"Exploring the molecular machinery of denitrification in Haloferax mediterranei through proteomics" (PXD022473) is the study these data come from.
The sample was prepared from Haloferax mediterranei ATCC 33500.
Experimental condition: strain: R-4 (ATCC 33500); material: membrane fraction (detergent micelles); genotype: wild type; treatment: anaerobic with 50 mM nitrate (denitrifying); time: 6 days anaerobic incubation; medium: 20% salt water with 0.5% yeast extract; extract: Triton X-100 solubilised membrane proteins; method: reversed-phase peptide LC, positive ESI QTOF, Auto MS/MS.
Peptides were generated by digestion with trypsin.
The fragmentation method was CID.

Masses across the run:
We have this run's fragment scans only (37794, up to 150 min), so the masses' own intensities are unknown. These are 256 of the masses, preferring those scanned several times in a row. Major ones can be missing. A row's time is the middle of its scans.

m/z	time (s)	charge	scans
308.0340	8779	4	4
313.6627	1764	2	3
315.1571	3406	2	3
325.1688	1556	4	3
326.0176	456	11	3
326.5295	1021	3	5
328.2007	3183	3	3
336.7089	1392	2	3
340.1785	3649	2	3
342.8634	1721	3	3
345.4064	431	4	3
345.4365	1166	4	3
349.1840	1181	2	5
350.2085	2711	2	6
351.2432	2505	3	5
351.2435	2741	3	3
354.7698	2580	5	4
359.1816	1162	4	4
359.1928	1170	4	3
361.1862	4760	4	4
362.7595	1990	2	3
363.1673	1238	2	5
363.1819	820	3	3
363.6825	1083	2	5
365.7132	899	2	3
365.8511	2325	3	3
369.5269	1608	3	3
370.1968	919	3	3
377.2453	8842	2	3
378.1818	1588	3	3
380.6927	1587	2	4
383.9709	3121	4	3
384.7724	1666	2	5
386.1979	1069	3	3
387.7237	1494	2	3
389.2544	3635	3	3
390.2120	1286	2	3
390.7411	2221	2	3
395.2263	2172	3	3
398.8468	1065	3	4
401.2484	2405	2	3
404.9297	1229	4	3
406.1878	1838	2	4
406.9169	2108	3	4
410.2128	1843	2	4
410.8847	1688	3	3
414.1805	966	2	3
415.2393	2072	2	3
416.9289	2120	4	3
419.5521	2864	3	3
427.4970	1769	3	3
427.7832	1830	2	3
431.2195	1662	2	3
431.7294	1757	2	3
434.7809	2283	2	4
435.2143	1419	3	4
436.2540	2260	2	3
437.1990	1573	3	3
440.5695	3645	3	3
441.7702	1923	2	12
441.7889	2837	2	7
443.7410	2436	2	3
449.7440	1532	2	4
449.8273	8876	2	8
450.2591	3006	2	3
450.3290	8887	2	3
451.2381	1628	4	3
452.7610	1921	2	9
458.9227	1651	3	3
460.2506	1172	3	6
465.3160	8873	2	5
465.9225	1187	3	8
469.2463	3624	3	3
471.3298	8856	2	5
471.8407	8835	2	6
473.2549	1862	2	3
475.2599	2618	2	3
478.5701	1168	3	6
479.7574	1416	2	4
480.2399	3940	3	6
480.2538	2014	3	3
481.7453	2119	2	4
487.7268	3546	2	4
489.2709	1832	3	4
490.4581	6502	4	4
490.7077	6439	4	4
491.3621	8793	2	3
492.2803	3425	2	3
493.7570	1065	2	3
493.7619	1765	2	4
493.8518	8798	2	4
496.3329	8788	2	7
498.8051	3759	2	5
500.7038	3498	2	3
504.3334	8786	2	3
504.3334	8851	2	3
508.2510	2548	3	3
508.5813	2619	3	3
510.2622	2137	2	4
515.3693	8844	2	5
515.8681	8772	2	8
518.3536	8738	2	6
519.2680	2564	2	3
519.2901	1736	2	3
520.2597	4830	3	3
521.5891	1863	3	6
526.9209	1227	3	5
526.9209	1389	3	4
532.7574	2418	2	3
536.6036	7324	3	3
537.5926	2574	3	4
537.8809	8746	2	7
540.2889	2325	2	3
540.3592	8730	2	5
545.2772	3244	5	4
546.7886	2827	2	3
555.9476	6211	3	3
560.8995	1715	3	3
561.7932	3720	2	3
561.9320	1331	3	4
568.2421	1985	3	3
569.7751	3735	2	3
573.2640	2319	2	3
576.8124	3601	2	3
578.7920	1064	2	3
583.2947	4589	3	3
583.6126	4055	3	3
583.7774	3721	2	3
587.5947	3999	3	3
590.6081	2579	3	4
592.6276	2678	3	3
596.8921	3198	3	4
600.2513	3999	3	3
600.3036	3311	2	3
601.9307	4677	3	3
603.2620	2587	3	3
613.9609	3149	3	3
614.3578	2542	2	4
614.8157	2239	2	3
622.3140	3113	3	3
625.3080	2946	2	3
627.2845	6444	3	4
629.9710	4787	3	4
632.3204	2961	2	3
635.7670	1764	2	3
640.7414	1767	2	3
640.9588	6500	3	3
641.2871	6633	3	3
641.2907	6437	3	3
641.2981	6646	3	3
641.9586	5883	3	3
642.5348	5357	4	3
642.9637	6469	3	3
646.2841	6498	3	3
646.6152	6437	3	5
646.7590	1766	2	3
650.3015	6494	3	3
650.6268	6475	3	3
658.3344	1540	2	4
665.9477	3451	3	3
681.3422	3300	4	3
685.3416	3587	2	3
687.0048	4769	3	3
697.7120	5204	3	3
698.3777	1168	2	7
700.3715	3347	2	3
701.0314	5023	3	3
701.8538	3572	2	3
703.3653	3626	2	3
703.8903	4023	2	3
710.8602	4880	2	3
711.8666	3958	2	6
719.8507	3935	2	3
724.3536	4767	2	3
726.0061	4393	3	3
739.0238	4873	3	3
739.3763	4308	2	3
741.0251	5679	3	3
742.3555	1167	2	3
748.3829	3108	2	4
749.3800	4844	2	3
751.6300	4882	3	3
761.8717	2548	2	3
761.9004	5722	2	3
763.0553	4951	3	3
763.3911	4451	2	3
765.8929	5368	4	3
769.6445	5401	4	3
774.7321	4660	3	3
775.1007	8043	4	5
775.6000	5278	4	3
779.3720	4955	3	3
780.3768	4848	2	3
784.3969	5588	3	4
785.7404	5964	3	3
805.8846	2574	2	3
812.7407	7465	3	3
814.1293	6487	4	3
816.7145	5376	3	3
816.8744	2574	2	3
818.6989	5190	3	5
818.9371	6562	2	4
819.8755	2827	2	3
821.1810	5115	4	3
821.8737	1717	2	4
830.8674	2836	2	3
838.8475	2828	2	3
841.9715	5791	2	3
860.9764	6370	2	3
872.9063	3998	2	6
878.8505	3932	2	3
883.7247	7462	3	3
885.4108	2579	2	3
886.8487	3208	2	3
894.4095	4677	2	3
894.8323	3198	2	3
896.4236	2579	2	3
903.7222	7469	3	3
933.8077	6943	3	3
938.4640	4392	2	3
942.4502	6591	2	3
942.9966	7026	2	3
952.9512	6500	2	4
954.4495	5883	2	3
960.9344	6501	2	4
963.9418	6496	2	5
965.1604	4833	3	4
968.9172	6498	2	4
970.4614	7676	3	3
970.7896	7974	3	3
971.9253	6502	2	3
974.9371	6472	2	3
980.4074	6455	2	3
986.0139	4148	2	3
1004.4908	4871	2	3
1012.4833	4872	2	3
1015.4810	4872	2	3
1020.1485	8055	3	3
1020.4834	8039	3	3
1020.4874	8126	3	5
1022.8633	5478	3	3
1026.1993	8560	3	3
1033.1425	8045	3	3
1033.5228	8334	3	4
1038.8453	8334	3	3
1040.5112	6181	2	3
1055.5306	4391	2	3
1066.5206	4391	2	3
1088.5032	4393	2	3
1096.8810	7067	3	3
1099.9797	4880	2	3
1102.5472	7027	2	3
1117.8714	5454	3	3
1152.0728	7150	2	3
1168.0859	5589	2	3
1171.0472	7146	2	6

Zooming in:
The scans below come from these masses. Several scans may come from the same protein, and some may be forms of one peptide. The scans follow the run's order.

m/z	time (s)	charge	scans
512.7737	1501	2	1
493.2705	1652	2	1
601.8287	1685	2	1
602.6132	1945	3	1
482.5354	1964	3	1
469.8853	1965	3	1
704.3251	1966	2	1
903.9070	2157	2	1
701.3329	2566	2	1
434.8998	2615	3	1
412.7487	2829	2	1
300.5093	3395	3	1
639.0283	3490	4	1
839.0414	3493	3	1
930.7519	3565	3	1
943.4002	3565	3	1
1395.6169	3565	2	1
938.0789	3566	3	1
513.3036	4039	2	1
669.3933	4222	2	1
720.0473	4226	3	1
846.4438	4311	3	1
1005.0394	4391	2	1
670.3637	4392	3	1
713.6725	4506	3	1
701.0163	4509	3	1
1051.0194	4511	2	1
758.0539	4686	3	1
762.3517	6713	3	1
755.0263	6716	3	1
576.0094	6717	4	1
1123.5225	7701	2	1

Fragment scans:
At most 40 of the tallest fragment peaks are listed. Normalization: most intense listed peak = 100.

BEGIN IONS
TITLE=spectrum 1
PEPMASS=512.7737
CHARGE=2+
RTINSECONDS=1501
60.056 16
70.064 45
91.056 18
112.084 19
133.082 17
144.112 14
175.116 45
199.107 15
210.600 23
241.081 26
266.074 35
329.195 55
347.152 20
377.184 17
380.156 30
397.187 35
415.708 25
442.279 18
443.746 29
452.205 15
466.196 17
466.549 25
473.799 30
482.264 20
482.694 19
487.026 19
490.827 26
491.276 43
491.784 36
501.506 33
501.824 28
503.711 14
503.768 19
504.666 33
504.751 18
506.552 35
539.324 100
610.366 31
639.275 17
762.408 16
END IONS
Sequence: no peptide assigned

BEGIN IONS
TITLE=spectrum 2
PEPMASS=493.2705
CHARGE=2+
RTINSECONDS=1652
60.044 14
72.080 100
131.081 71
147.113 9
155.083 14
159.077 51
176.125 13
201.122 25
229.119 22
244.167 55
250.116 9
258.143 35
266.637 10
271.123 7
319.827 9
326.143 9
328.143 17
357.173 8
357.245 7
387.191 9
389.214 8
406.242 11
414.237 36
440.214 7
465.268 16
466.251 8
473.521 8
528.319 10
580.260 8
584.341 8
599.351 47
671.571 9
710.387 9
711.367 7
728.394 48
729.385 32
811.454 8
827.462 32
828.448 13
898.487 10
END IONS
Sequence: SAVEAGNLPK
Posterior probability: 99%
Close rivals: n/a
Peak identities: Imm-V 72.080; a2 131.081; y2 244.167; b2 159.077; y7 728.394; y6 599.351; y8++ 414.237; b3 258.143; y8 827.462; int VE-CO 201.122; int VE 229.119; a1 60.044; y9 898.487; y5 528.319; b4 387.191; y1 147.113; y7-H2O 710.387; y3 357.245; y7-NH3 711.367; b5-H2O 440.214

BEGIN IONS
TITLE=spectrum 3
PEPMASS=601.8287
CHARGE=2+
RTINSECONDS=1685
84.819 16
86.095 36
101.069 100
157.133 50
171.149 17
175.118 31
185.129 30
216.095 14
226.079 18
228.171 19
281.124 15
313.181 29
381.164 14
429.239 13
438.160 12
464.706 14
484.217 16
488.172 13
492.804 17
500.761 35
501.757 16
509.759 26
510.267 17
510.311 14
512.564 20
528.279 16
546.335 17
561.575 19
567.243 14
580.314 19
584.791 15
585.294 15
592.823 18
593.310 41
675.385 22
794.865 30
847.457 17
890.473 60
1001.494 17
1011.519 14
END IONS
Sequence: ALQNTESK[Carbamyl]IR
Posterior probability: 85%
Close rivals: n/a
Peak identities: y7 890.473; a2 157.133; prec-NH3++ 593.310; Imm-L/I 86.095; y8-H2O++ 500.761; y1 175.118; b2 185.129; b3 313.181; y8++ 509.759; y5 675.385; prec-H2O++ 592.823; b5-H2O 510.267; y4 546.335; y8-NH3 1001.494; b5 528.279; b9-NH3 1011.519

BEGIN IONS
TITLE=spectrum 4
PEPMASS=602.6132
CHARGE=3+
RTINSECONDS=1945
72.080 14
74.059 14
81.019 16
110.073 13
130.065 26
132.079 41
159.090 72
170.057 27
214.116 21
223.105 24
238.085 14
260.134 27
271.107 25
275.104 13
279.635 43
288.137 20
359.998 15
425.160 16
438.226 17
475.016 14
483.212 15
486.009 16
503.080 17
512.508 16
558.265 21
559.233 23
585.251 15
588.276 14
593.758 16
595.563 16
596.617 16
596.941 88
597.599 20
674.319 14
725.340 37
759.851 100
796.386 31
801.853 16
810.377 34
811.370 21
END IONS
Sequence: WTGNGGSHNVAATDGSFK
Posterior probability: 90%
Close rivals: n/a
Peak identities: y16++ 759.851; prec-NH3+++ 596.941; Imm-W 159.090; y7 725.340; y17++ 810.377; y8 796.386; a2 260.134; b2 288.137; y17-NH3++ 801.853; prec-H2O+++ 596.617; Imm-V 72.080; y14++ 674.319; y1++ 74.059; Imm-H 110.073

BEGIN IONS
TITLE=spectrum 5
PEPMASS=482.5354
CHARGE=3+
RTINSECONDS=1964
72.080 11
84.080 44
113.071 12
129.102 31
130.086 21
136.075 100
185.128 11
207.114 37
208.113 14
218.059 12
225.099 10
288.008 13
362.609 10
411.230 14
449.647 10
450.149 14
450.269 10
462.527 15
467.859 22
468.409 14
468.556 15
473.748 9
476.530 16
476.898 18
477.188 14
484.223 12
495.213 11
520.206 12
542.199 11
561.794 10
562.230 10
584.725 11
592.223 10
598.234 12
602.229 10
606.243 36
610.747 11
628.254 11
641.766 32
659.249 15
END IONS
Sequence: YAC[Carbamidomethyl]TPHETLGMK with a calcium ion in place of two protons (+37.947 Da) (unlocalised)
Posterior probability: 40%
Close rivals: n/a
Peak identities: Imm-Y 136.075; Imm-K-NH3 84.080; a2 207.114; y10++ 606.243; y11++ 641.766; y1-H2O 129.102; y1-NH3 130.086; prec-H2O+++ 476.530; b10++ 584.725

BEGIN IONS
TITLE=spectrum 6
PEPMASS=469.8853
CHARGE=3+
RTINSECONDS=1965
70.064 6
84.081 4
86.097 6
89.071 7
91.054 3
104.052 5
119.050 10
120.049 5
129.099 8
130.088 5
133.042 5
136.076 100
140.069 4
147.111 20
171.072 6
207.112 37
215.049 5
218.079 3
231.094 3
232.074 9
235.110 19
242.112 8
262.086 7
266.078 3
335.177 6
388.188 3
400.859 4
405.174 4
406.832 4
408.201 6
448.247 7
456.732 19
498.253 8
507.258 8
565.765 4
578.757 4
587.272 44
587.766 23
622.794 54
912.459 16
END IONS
Sequence: YAC[Carbamidomethyl]TPHETLGMK
Posterior probability: 99%
Close rivals: n/a
Peak identities: Imm-Y 136.076; y11++ 622.794; y10++ 587.272; a2 207.112; y1 147.111; b2 235.110; y8++ 456.732; y8 912.459; int AC[Carbamidomethyl] 232.074; y9++ 507.258; y9-H2O++ 498.253; int C[Carbamidomethyl]T 262.086; y7++ 408.201; Imm-P 70.064; Imm-L/I 86.097; y3 335.177; y1-NH3 130.088; Imm-C(cam) 133.042; Imm-M 104.052; y10-NH3++ 578.757; Imm-K-NH3 84.081

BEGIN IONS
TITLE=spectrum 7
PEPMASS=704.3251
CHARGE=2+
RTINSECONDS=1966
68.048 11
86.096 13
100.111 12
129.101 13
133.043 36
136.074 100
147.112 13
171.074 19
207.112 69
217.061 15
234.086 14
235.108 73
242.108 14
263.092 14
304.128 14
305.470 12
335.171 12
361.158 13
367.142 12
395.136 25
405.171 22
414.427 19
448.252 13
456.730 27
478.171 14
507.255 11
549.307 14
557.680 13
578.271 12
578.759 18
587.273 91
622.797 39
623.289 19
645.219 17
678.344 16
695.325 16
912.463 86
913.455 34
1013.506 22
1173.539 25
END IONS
The same neutral mass as scan 6, at another charge and at about the same time. The peaks in common include scan 6's b2, y1, y3, y8, y8++, y9++, y10++ and y11++.
Sequence: YAC[Carbamidomethyl]TPHETLGMK
Posterior probability: 99%
Close rivals: n/a
Peak identities: Imm-Y 136.074; y10++ 587.273; y8 912.463; b2 235.108; a2 207.112; y11++ 622.797; Imm-C(cam) 133.043; y8++ 456.730; b3 395.136; y10 1173.539; y9 1013.506; y10-NH3++ 578.759; y6 678.344; prec-H2O++ 695.325; b4-H2O 478.171; y5 549.307; Imm-L/I 86.096; y4 448.252; y1 147.112; y1-H2O 129.101; y10-H2O++ 578.271; y3 335.171; a3 367.142; y9++ 507.255

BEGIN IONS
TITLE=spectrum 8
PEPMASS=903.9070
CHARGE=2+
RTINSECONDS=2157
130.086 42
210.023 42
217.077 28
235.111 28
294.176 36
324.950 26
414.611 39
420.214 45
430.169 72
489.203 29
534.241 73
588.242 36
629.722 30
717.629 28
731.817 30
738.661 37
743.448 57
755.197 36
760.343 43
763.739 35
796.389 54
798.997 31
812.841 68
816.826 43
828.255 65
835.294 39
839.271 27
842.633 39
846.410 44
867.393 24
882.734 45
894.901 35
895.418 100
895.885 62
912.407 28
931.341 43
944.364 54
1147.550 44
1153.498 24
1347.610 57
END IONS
Sequence: WTGN[Deamidated]GGSHNVAATDGSFK
Posterior probability: 50%
Close rivals: WTGNGGSHN[Deamidated]VAATDGSFK (prob. 10%)
These differ only in where the modification sits.
Peak identities (first sequence): y14 1347.610; y8 796.389; y16++ 760.343; y1-NH3 130.086; y2 294.176; prec-H2O++ 894.901; b12 1153.498

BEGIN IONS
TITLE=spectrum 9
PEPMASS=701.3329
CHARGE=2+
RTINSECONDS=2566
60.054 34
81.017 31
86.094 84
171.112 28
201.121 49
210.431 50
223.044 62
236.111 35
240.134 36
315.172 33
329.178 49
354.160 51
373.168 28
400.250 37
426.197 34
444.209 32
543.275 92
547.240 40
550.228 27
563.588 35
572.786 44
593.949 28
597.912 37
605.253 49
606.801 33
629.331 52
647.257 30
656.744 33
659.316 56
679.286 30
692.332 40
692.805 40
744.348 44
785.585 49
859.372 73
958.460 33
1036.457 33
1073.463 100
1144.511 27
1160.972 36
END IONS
Sequence: GSLADVDDPEEVR
Posterior probability: 99%
Close rivals: n/a
Peak identities: y9 1073.463; b6 543.275; Imm-L/I 86.094; y7 859.372; y5 629.331; int SL 201.121; b4 329.178; y6 744.348; prec-H2O++ 692.332; prec-NH3++ 692.805; b3-H2O 240.134; b5-H2O 426.197; y8 958.460; b5 444.209; y10 1144.511

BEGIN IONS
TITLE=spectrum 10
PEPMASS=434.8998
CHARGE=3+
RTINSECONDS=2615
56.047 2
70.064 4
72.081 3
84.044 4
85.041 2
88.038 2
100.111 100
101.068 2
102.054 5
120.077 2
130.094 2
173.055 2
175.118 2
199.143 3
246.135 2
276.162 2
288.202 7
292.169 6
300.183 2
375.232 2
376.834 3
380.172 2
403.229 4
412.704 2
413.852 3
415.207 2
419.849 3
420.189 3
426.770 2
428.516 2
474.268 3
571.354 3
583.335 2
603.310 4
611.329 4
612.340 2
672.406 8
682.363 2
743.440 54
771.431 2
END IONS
Sequence: EFRPVAEADIR
Posterior probability: 90%
Close rivals: n/a
Peak identities: y2 288.202; a1 102.054; y5 603.310; b5-H2O 611.329; Imm-P 70.064; y3 403.229; Imm-E-H2O 84.044; Imm-V 72.081; y4 474.268; y1 175.118; b6-H2O 682.363; Imm-D 88.038; b7++ 415.207

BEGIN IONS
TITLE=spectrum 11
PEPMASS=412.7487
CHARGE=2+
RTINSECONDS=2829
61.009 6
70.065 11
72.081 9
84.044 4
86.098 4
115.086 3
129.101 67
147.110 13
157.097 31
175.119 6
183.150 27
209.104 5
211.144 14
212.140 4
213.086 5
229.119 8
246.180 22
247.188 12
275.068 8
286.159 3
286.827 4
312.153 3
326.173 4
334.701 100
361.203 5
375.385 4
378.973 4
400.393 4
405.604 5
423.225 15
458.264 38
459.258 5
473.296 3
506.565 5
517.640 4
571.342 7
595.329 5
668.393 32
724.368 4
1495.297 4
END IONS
Sequence: GVPIPDVK
Posterior probability: 99%
Close rivals: n/a
Peak identities: y6++ 334.701; a2 129.101; y4 458.264; y6 668.393; b2 157.097; int PI-CO 183.150; y2 246.180; int PI 211.144; y1 147.110; Imm-P 70.065; Imm-V 72.081; y5 571.342; int PD 213.086; y3 361.203; Imm-L/I 86.098; int PDV 312.153

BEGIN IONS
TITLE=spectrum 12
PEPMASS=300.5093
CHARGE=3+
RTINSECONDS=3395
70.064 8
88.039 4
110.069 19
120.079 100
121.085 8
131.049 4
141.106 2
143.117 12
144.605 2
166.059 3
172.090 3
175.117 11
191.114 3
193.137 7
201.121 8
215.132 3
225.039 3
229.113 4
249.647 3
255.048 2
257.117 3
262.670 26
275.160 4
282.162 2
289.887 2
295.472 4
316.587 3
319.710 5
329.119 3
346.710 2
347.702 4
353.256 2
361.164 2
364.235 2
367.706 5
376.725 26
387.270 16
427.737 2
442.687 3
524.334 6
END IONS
Sequence: FDLHLVR
Posterior probability: 95%
Close rivals: n/a
Peak identities: Imm-F 120.079; y4++ 262.670; y6++ 376.725; Imm-H 110.069; y3 387.270; y1 175.117; y4 524.334; Imm-D 88.039; int LHL 364.235

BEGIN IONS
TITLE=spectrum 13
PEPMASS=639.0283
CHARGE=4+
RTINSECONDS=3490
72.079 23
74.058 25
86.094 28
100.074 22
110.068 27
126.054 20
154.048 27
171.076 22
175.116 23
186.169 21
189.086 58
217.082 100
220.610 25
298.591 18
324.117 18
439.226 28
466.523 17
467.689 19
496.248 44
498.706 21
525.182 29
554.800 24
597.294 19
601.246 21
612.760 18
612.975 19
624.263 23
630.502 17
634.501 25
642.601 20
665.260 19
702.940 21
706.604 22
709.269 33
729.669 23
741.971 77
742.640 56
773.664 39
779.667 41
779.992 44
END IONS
Sequence: SELVSDSGHTFEHTFDETGTYR, carrying a potassium ion in place of a proton (+37.956 Da) at an undetermined site
Posterior probability: 40%
Close rivals: n/a
Peak identities: b2 217.082; y19+++ 741.971; a2 189.086; y4 496.248; y20+++ 779.667; Imm-L/I 86.094; y3 439.226; Imm-H 110.068; Imm-T 74.058; prec-H2O++++ 634.501; y1 175.116; Imm-V 72.079; y5 597.294

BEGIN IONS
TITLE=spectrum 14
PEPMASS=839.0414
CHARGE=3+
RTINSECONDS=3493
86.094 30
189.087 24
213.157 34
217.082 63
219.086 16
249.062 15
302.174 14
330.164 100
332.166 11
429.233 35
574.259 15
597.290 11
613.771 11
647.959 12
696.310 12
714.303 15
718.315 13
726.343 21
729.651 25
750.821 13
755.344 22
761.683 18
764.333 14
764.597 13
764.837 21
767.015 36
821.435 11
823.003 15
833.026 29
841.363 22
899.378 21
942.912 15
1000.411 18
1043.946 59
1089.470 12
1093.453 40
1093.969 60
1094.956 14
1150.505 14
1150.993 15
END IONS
Sequence: SELVSDSGHTFEHTFDETGTYR
Posterior probability: 99%
Close rivals: n/a
Peak identities: b3 330.164; b2 217.082; y18++ 1043.946; y19++ 1093.453; b4 429.233; int LV 213.157; Imm-L/I 86.094; prec-H2O+++ 833.026; a2 189.087; b14-H2O++ 755.344; y7 841.363; y15++ 899.378; y6 726.343; b14++ M+1 764.837; y17++ 1000.411; y16++ 942.912; b14++ 764.333; a3 302.174; b7 718.315; y9 1089.470; y5 597.290; y10++ 613.771

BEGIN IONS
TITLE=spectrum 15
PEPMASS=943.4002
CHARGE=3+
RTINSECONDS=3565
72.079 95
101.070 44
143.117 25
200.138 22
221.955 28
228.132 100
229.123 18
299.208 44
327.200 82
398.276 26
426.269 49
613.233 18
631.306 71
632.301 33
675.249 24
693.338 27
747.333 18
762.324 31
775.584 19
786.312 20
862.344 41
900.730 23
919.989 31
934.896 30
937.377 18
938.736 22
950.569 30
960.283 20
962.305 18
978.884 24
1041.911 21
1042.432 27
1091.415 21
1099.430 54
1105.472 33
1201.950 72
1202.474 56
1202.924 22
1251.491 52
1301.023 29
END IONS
Sequence: GAVVVSDDEGGSNAQVAEPFDDPETER and a calcium ion in place of two protons (+37.947 Da), position not fixed by the fragments
Posterior probability: 40%
Close rivals: n/a
Peak identities: b3 228.132; Imm-V 72.079; b4 327.200; y22++ 1201.950; y5 631.306; y23++ 1251.491; b5 426.269; a2 101.070; a4 299.208; y9 1105.472; y24++ 1301.023; a5 398.276; a3 200.138; prec-H2O+++ 937.377

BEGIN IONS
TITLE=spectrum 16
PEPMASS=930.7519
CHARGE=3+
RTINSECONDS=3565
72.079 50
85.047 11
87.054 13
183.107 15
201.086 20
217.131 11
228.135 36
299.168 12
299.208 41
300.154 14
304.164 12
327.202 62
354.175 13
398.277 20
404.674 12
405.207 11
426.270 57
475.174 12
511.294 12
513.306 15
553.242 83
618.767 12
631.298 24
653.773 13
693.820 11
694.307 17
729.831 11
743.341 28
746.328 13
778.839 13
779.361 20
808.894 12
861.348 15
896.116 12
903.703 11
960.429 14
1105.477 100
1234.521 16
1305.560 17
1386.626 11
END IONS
Sequence: GAVVVSDDEGGSNAQVAEPFDDPETER
Posterior probability: 99%
Close rivals: n/a
Peak identities: y9 1105.477; y9++ 553.242; b4 327.202; b5 426.270; Imm-V 72.079; a4 299.208; b3 228.135; y5 631.298; int AE 201.086; a5 398.277; y12-NH3++ 694.307; y11 1305.560; y10 1234.521; y7 861.348; b6 513.306; int VAE 300.154; y6 746.328; Imm-N 87.054; y2 304.164; int AQV 299.168; y3 405.207; y12-H2O++ 693.820; b15 1386.626

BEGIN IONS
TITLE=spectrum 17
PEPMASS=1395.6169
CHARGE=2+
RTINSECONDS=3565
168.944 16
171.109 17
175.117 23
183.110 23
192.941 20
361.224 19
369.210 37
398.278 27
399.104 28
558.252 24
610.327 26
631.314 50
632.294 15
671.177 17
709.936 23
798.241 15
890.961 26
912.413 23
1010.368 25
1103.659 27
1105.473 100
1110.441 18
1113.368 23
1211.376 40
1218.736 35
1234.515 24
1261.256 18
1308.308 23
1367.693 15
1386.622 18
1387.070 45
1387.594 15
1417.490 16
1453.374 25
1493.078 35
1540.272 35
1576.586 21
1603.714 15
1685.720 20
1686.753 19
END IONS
The same neutral mass as scan 16, in a different charge state and at about the same time. The peaks in common include scan 16's b15, y9 and y10.
Sequence: GAVVVSDDEGGSNAQVAEPFDDPETER
Posterior probability: 60%
Close rivals: n/a
Peak identities: y9 1105.473; y5 631.314; b7-H2O 610.327; y10 1234.515; y1 175.117; b18 1685.720; b15 1386.622; y14 1603.714; y12-NH3 1387.594

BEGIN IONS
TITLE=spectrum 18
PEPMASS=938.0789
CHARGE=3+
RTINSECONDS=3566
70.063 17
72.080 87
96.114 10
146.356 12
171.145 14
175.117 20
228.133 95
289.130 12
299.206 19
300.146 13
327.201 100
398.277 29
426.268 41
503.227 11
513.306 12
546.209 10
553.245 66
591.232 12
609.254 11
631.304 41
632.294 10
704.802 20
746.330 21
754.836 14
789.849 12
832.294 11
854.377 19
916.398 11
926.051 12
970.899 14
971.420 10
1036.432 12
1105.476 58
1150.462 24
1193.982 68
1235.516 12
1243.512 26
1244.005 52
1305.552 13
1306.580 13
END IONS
Sequence: GAVVVSDDEGGSNAQVAEPFDDPETER and a sodium ion in place of a proton (+21.982 Da), position not fixed by the fragments
Posterior probability: 40%
Close rivals: n/a
Peak identities: b4 327.201; b3 228.133; Imm-V 72.080; y22++ 1193.982; y9++ 553.245; y9 1105.476; y23++ M+1 1244.005; b5 426.268; y5 631.304; a5 398.277; y23++ 1243.512; y21++ 1150.462; y6 746.330; y1 175.117; a4 299.206; Imm-P 70.063; y11 1305.552; b6 513.306; y10-NH3++ 609.254

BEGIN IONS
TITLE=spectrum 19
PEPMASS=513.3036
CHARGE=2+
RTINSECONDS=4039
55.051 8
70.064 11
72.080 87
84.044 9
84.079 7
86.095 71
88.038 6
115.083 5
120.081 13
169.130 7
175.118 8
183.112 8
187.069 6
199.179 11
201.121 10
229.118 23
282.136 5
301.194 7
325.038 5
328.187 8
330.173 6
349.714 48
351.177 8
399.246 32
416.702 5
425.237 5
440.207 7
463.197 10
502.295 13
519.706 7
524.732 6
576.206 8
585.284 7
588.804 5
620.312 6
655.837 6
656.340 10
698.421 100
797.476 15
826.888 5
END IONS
Sequence: LDVPVDVIR
Posterior probability: 99%
Close rivals: n/a
Peak identities: y6 698.421; Imm-V 72.080; Imm-L/I 86.095; y6++ 349.714; y7++ 399.246; b2 229.118; y7 797.476; y4 502.295; Imm-P 70.064; a2 201.121; y1 175.118; b3 328.187; Imm-D 88.038; b4 425.237

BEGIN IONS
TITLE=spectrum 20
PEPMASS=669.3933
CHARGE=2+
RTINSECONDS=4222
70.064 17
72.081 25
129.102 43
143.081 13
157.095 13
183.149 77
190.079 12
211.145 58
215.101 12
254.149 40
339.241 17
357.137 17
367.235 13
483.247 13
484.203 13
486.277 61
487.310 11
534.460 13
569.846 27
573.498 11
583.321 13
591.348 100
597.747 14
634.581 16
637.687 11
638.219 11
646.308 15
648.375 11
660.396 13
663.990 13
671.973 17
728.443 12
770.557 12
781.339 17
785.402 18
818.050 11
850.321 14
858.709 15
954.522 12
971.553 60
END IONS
Sequence: GVPIPDVK[Carbamyl]LATGK
Posterior probability: 35%
Close rivals: n/a
Peak identities: y11++ 591.348; int PI-CO 183.149; y9++ 486.277; y9 971.553; int PI 211.145; a2 129.102; b3 254.149; Imm-V 72.081; Imm-P 70.064; b2 157.095; b4 367.235; y6 660.396; int DV 215.101; y9-NH3 954.522

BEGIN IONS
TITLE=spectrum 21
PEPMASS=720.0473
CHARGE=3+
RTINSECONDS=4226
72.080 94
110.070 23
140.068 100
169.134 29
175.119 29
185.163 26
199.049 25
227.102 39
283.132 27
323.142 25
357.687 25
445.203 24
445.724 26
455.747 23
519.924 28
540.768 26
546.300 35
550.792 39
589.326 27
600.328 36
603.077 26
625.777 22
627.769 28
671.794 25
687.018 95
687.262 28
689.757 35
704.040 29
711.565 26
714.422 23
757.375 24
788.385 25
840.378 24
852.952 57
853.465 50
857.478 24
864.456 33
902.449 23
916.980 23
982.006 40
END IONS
Sequence: VPEGAPIIGEHVANIDLGSGGR
Posterior probability: 90%
Close rivals: n/a
Peak identities: Imm-V 72.080; y17++ 852.952; b11++ 550.792; b12++ 600.328; y6 546.300; y1 175.119; a2 169.134; y8-NH3 757.375; Imm-H 110.070; y19++ 916.980

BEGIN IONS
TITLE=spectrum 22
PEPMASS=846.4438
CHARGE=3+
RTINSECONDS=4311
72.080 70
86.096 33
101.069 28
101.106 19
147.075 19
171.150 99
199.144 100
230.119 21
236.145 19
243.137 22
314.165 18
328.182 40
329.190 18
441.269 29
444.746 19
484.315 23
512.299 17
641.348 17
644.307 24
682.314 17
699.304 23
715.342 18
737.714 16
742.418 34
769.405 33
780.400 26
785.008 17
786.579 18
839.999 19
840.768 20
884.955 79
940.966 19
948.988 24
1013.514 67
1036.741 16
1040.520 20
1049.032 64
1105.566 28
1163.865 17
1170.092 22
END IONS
Sequence: VVELAEQGNDPSQIGLALRDEGVK
Posterior probability: 90%
Close rivals: n/a
Peak identities: b2 199.144; a2 171.150; y17++ 884.955; Imm-V 72.080; y19++ 1013.514; y20++ 1049.032; b3 328.182; Imm-L/I 86.096; b7 769.405; b4 441.269; y21++ 1105.566; Imm-Q 101.069; y22+++ 780.400; y18++ 948.988; y22++ 1170.092; prec-NH3+++ 840.768; y20-NH3++ 1040.520; Imm-K 101.106; b5 512.299; b6 641.348

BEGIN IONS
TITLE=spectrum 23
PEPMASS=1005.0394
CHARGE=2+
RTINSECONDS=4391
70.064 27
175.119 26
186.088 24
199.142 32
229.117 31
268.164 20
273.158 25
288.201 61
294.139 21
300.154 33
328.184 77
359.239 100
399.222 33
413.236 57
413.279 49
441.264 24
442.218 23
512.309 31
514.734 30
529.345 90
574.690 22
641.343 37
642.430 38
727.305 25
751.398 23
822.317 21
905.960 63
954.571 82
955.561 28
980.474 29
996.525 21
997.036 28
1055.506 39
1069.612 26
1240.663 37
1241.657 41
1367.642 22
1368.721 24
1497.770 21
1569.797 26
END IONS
Relative to scan 22, this peptide measures about 528.25 Da lighter. The peaks in common include scan 22's b2, b3, b4, b5 and b6. Shifted by that mass, divided by the ion's charge: that scan's y22++ to 905.960 (y17++ here).
Sequence: VVELAEQGNDPSQIGLALR
Posterior probability: 99%
Close rivals: n/a
Peak identities: y3 359.239; y5 529.345; y9 954.571; b3 328.184; y17++ 905.960; y2 288.201; int VELA 413.236; a4 413.279; y12 M+1 1241.657; b10 1055.506; y6 642.430; y12 1240.663; b6 641.343; b2 199.142; int VE 229.117; b5 512.309; Imm-P 70.064; y10 1069.612; y1 175.119; int QG 186.088; y13 1368.721; b4 441.264; b7-H2O 751.398; b13 1367.642; y14 1497.770; prec-NH3++ 996.525

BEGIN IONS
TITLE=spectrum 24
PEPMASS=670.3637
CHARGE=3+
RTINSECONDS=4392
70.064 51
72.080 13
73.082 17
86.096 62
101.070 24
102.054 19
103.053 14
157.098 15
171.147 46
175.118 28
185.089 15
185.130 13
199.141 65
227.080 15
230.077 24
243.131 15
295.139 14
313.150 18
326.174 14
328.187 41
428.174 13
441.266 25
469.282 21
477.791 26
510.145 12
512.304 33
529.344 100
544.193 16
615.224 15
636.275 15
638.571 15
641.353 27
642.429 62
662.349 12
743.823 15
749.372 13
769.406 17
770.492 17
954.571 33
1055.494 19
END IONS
Same neutral mass as scan 23, at another charge and at about the same time. The peaks in common include scan 23's b4, b5, b6, b10, y1, y5, y6 and y9.
Sequence: VVELAEQGNDPSQIGLALR
Posterior probability: 99%
Close rivals: n/a
Peak identities: y5 529.344; b2 199.141; Imm-L/I 86.096; y6 642.429; Imm-P 70.064; a2 171.147; b3 328.187; b5 512.304; y9 954.571; y1 175.118; b6 641.353; y9++ 477.791; b4 441.266; Imm-Q 101.070; int ND 230.077; y9-NH3++ 469.282; Imm-E 102.054; b10 1055.494; int PSQ 313.150; b7 769.406; y7 770.492; int EL 243.131; int PSQ-H2O 295.139; Imm-V 72.080; y14++ 749.372; int DPSQ 428.174

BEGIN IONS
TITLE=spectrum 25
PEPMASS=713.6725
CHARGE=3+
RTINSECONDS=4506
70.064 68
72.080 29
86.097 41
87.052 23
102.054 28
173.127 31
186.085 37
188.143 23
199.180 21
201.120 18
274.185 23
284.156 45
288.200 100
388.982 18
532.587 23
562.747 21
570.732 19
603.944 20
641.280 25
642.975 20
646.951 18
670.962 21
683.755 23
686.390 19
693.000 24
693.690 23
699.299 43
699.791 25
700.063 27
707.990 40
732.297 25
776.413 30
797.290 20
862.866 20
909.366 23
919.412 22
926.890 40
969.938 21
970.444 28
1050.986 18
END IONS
Sequence: not identified

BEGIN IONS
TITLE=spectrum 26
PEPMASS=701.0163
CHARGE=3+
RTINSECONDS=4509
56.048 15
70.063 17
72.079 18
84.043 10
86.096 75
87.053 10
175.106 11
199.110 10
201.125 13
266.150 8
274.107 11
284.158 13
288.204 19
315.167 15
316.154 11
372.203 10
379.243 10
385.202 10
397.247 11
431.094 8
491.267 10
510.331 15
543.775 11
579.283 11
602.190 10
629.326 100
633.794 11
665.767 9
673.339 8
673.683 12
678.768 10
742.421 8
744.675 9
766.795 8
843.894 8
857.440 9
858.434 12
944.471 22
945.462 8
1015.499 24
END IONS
Sequence: VTTILEENDAASDLPEDLR
Posterior probability: 90%
Close rivals: n/a
Peak identities: y5 629.326; Imm-L/I 86.096; b9 1015.499; y8 944.471; y2 288.204; Imm-V 72.079; y5++ 315.167; b5-H2O 510.331; b2 201.125; b3-H2O 284.158; y10++ 543.775; b4-H2O 397.247; int SDL 316.154; y7 857.440; y6 742.421; y15++ 843.894

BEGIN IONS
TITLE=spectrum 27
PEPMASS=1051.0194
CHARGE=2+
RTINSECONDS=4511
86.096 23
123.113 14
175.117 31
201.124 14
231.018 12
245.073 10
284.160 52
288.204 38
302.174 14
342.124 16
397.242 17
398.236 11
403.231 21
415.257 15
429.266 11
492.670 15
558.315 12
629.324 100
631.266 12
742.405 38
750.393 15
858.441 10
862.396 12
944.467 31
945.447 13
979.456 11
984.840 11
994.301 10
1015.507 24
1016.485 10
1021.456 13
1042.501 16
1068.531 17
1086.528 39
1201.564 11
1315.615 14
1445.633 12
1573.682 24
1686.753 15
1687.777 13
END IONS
Same neutral mass as scan 26, in a different charge state and at about the same time. Shared peaks include scan 26's b2, b9, y2, y5, y6 and y8.
Sequence: VTTILEENDAASDLPEDLR
Posterior probability: 99%
Close rivals: n/a
Peak identities: y5 629.324; b3-H2O 284.160; b10 1086.528; y2 288.204; y6 742.405; y8 944.467; y1 175.117; b9 1015.507; y14 1573.682; Imm-L/I 86.096; y3 403.231; b4-H2O 397.242; b10-H2O 1068.531; prec-NH3++ 1042.501; b4 415.257; y15 1686.753; y12 1315.615; b2 201.124; b3 302.174; y11 1201.564

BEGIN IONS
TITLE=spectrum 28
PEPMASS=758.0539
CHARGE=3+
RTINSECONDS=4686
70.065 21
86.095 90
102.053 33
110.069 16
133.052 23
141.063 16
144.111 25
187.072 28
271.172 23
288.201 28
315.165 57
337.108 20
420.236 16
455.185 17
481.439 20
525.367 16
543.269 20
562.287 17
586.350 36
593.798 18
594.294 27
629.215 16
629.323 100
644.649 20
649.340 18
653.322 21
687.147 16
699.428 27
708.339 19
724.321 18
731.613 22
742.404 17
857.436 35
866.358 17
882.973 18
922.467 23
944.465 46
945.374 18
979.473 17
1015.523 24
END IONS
Against scan 26, the neutral mass is about 171.11 Da heavier. The peaks in common include that scan's y2, y5, y5++, y6, y7 and y8.
Sequence: K[Carbamyl]VTTILEENDAASDLPEDLR
Posterior probability: 85%
Close rivals: n/a
Peak identities: y5 629.323; Imm-L/I 86.095; y5++ 315.165; y8 944.465; b5 586.350; y7 857.436; Imm-E 102.053; y2 288.201; int DA 187.072; b6 699.428; a1 144.111; b2 271.172; Imm-P 70.065; b10++ 593.798; y6 742.404

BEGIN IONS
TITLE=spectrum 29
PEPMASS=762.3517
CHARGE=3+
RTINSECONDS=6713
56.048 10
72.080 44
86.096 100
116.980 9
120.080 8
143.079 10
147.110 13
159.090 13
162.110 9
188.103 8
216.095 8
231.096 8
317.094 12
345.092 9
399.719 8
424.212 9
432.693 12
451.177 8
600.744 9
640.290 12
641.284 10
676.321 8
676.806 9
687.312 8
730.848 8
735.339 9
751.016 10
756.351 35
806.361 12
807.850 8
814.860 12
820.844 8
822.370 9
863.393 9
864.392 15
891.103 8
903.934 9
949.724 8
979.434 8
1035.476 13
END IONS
Sequence: QSLDNVMAILDEAGADAGDVMK plus a sodium ion in place of a proton (+21.982 Da), site not determined
Posterior probability: 40%
Close rivals: n/a
Peak identities: Imm-L/I 86.096; Imm-V 72.080; prec-H2O+++ 756.351; y17++ 864.392; y1 147.110; y20++ 1035.476; y8 806.361; b6-NH3 640.290; y16++ 814.860; y7 735.339; y12++ 600.744; y9 863.393; int LD[Cation:Na]EA 451.177; b2 216.095; a2 188.103

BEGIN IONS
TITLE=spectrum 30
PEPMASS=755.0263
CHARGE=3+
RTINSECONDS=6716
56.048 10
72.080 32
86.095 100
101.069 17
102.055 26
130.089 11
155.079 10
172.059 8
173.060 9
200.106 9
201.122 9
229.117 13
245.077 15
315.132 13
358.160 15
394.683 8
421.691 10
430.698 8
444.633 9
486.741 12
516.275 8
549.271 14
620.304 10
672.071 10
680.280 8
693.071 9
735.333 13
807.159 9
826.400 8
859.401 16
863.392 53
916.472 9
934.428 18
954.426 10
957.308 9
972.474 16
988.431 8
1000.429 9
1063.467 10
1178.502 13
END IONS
Sequence: QSLDNVMAILDEAGADAGDVMK
Posterior probability: 90%
Close rivals: n/a
Peak identities: Imm-L/I 86.095; y9 863.392; Imm-V 72.080; Imm-E 102.055; y10 934.428; a1 101.069; b9 972.474; b8 859.401; int LDE 358.160; int DE 245.077; y5 549.271; int LD 229.117; y12 1178.502; y7 735.333; y1-NH3 130.089; y6 620.304; y11 1063.467; int SL 201.122; y8-H2O++ 394.683

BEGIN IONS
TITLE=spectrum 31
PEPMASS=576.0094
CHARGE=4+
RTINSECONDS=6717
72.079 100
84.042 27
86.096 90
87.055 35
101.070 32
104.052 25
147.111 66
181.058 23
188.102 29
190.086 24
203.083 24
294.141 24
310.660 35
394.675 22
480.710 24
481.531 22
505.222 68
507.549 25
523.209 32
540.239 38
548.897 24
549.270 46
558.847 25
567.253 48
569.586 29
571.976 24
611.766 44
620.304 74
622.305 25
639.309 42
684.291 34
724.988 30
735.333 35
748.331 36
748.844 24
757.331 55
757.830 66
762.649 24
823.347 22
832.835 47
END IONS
Sequence: QSLDNVMAILDEAGADAGDVMK with a calcium ion in place of two protons (+37.947 Da) (unlocalised)
Posterior probability: 40%
Close rivals: n/a
Peak identities: Imm-V 72.079; Imm-L/I 86.096; y6 620.304; y15++ M+1 757.830; y1 147.111; y15++ 757.331; y5 549.270; b6-H2O 639.309; b5-H2O 540.239; y15-H2O++ 748.331; Imm-N 87.055; y6++ 310.660; y7 735.333; a1 101.070; a2 188.102; Imm-M 104.052; int MA 203.083

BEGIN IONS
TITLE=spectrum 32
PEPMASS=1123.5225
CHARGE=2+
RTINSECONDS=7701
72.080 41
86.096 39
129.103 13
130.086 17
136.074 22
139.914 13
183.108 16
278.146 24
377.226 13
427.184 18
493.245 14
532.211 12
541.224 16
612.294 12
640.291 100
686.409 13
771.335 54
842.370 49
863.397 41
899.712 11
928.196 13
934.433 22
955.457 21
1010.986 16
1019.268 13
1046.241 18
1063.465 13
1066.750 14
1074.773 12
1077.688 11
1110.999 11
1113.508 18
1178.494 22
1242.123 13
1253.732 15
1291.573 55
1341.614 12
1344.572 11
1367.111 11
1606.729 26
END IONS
Relative to scan 30, the neutral mass is about 17.03 Da lighter. Recurring here: scan 30's y9, y10, y11 and y12. Shifted by that mass: that scan's b8 to 842.370, b9 to 955.457.
Sequence: [Gln->pyro-Glu]-QSLDNVMAILDEAGADAGDVMK
Posterior probability: 99%
Close rivals: n/a
Peak identities: b6 640.291; y13 1291.573; b7 771.335; b8 842.370; y9 863.397; Imm-V 72.080; Imm-L/I 86.096; y16 1606.729; y12 1178.494; y10 934.433; b9 955.457; b4 427.184; y1-NH3 130.086; b5 541.224; y3 377.226; y11 1063.465; y1-H2O 129.103; a6 612.294

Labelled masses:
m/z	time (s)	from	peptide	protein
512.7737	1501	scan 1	unlabelled	-
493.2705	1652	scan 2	SAVEAGNLPK	tdcF
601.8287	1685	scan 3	ALQNTESK[Carbamyl]IR	rps15P
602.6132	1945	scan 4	WTGNGGSHNVAATDGSFK	hcp5
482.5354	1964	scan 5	YAC[Carbamidomethyl]TPHETLGMK plus a calcium ion in place of two protons (+37.947 Da), site not determined (only a guess)	hcp5, if the peptide is right
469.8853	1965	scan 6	YAC[Carbamidomethyl]TPHETLGMK	hcp5
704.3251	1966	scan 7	YAC[Carbamidomethyl]TPHETLGMK	hcp5
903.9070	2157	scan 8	WTGN[Deamidated]GGSHNVAATDGSFK (only a guess)	hcp5, if the peptide is right
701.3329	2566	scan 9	GSLADVDDPEEVR	Conditioned medium-induced protein 4 (I3R154)
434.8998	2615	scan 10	EFRPVAEADIR	Conditioned medium-induced protein 4 (I3R154)
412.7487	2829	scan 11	GVPIPDVK	rps15P
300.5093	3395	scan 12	FDLHLVR	Conditioned medium-induced protein 4 (I3R154)
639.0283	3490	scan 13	SELVSDSGHTFEHTFDETGTYR, carrying a potassium ion in place of a proton (+37.956 Da) at an undetermined site (only a guess)	hcp5, if the peptide is right
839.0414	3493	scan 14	SELVSDSGHTFEHTFDETGTYR	hcp5
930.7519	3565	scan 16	GAVVVSDDEGGSNAQVAEPFDDPETER	hcp5
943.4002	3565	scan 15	GAVVVSDDEGGSNAQVAEPFDDPETER, carrying a calcium ion in place of two protons (+37.947 Da) at an undetermined site (only a guess)	hcp5, if the peptide is right
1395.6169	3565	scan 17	GAVVVSDDEGGSNAQVAEPFDDPETER (uncertain)	hcp5, if the peptide is right
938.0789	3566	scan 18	GAVVVSDDEGGSNAQVAEPFDDPETER, carrying a sodium ion in place of a proton (+21.982 Da) at an undetermined site (only a guess)	hcp5, if the peptide is right
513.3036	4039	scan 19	LDVPVDVIR	Conditioned medium-induced protein 4 (I3R154)
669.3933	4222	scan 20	GVPIPDVK[Carbamyl]LATGK (only a guess)	rps15P, if the peptide is right
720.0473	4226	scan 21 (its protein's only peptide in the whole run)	VPEGAPIIGEHVANIDLGSGGR	trkA (rests on one peptide)
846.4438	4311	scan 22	VVELAEQGNDPSQIGLALRDEGVK	rps15P
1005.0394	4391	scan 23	VVELAEQGNDPSQIGLALR	rps15P
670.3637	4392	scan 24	VVELAEQGNDPSQIGLALR	rps15P
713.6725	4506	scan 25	unlabelled	-
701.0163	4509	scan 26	VTTILEENDAASDLPEDLR	rps15P
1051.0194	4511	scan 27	VTTILEENDAASDLPEDLR	rps15P
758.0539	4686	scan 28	K[Carbamyl]VTTILEENDAASDLPEDLR	rps15P
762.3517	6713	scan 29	QSLDNVMAILDEAGADAGDVMK + a sodium ion in place of a proton (+21.982 Da) (site open) (only a guess)	tdcF, if the peptide is right
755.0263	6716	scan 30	QSLDNVMAILDEAGADAGDVMK	tdcF
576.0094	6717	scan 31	QSLDNVMAILDEAGADAGDVMK + a calcium ion in place of two protons (+37.947 Da) (site open) (only a guess)	tdcF, if the peptide is right
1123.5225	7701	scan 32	[Gln->pyro-Glu]-QSLDNVMAILDEAGADAGDVMK	tdcF

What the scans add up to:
- Scans 2, 30 and 32: 2 peptides of Endoribonuclease L-PSP (tdcF, I3R1Q1). These scans cover residues 53-74 and 104-113 of its 128 residues. Scans 29 and 31 may belong here too.
- Scans 3, 11, 22, 23, 24, 26, 27 and 28: 6 peptides of Small ribosomal subunit protein uS15 (rps15P, I3R3R6). These scans cover residues 37-68, 74-93 and 118-127 of its 155 residues. Scan 20 may belong here too.
- Scans 4, 6, 7, 14 and 16: 4 peptides of Halocyanin (hcp5, I3R6L9). These scans cover residues 246-324 of its 366 residues. Scans 5, 8, 13, 15, 17 and 18 may belong here too.
- Scans 9, 10, 12 and 19: 4 peptides of Conditioned medium-induced protein 4 (HFX_0223, I3R154). These scans cover residues 30-42, 99-105 and 135-154 of its 201 residues.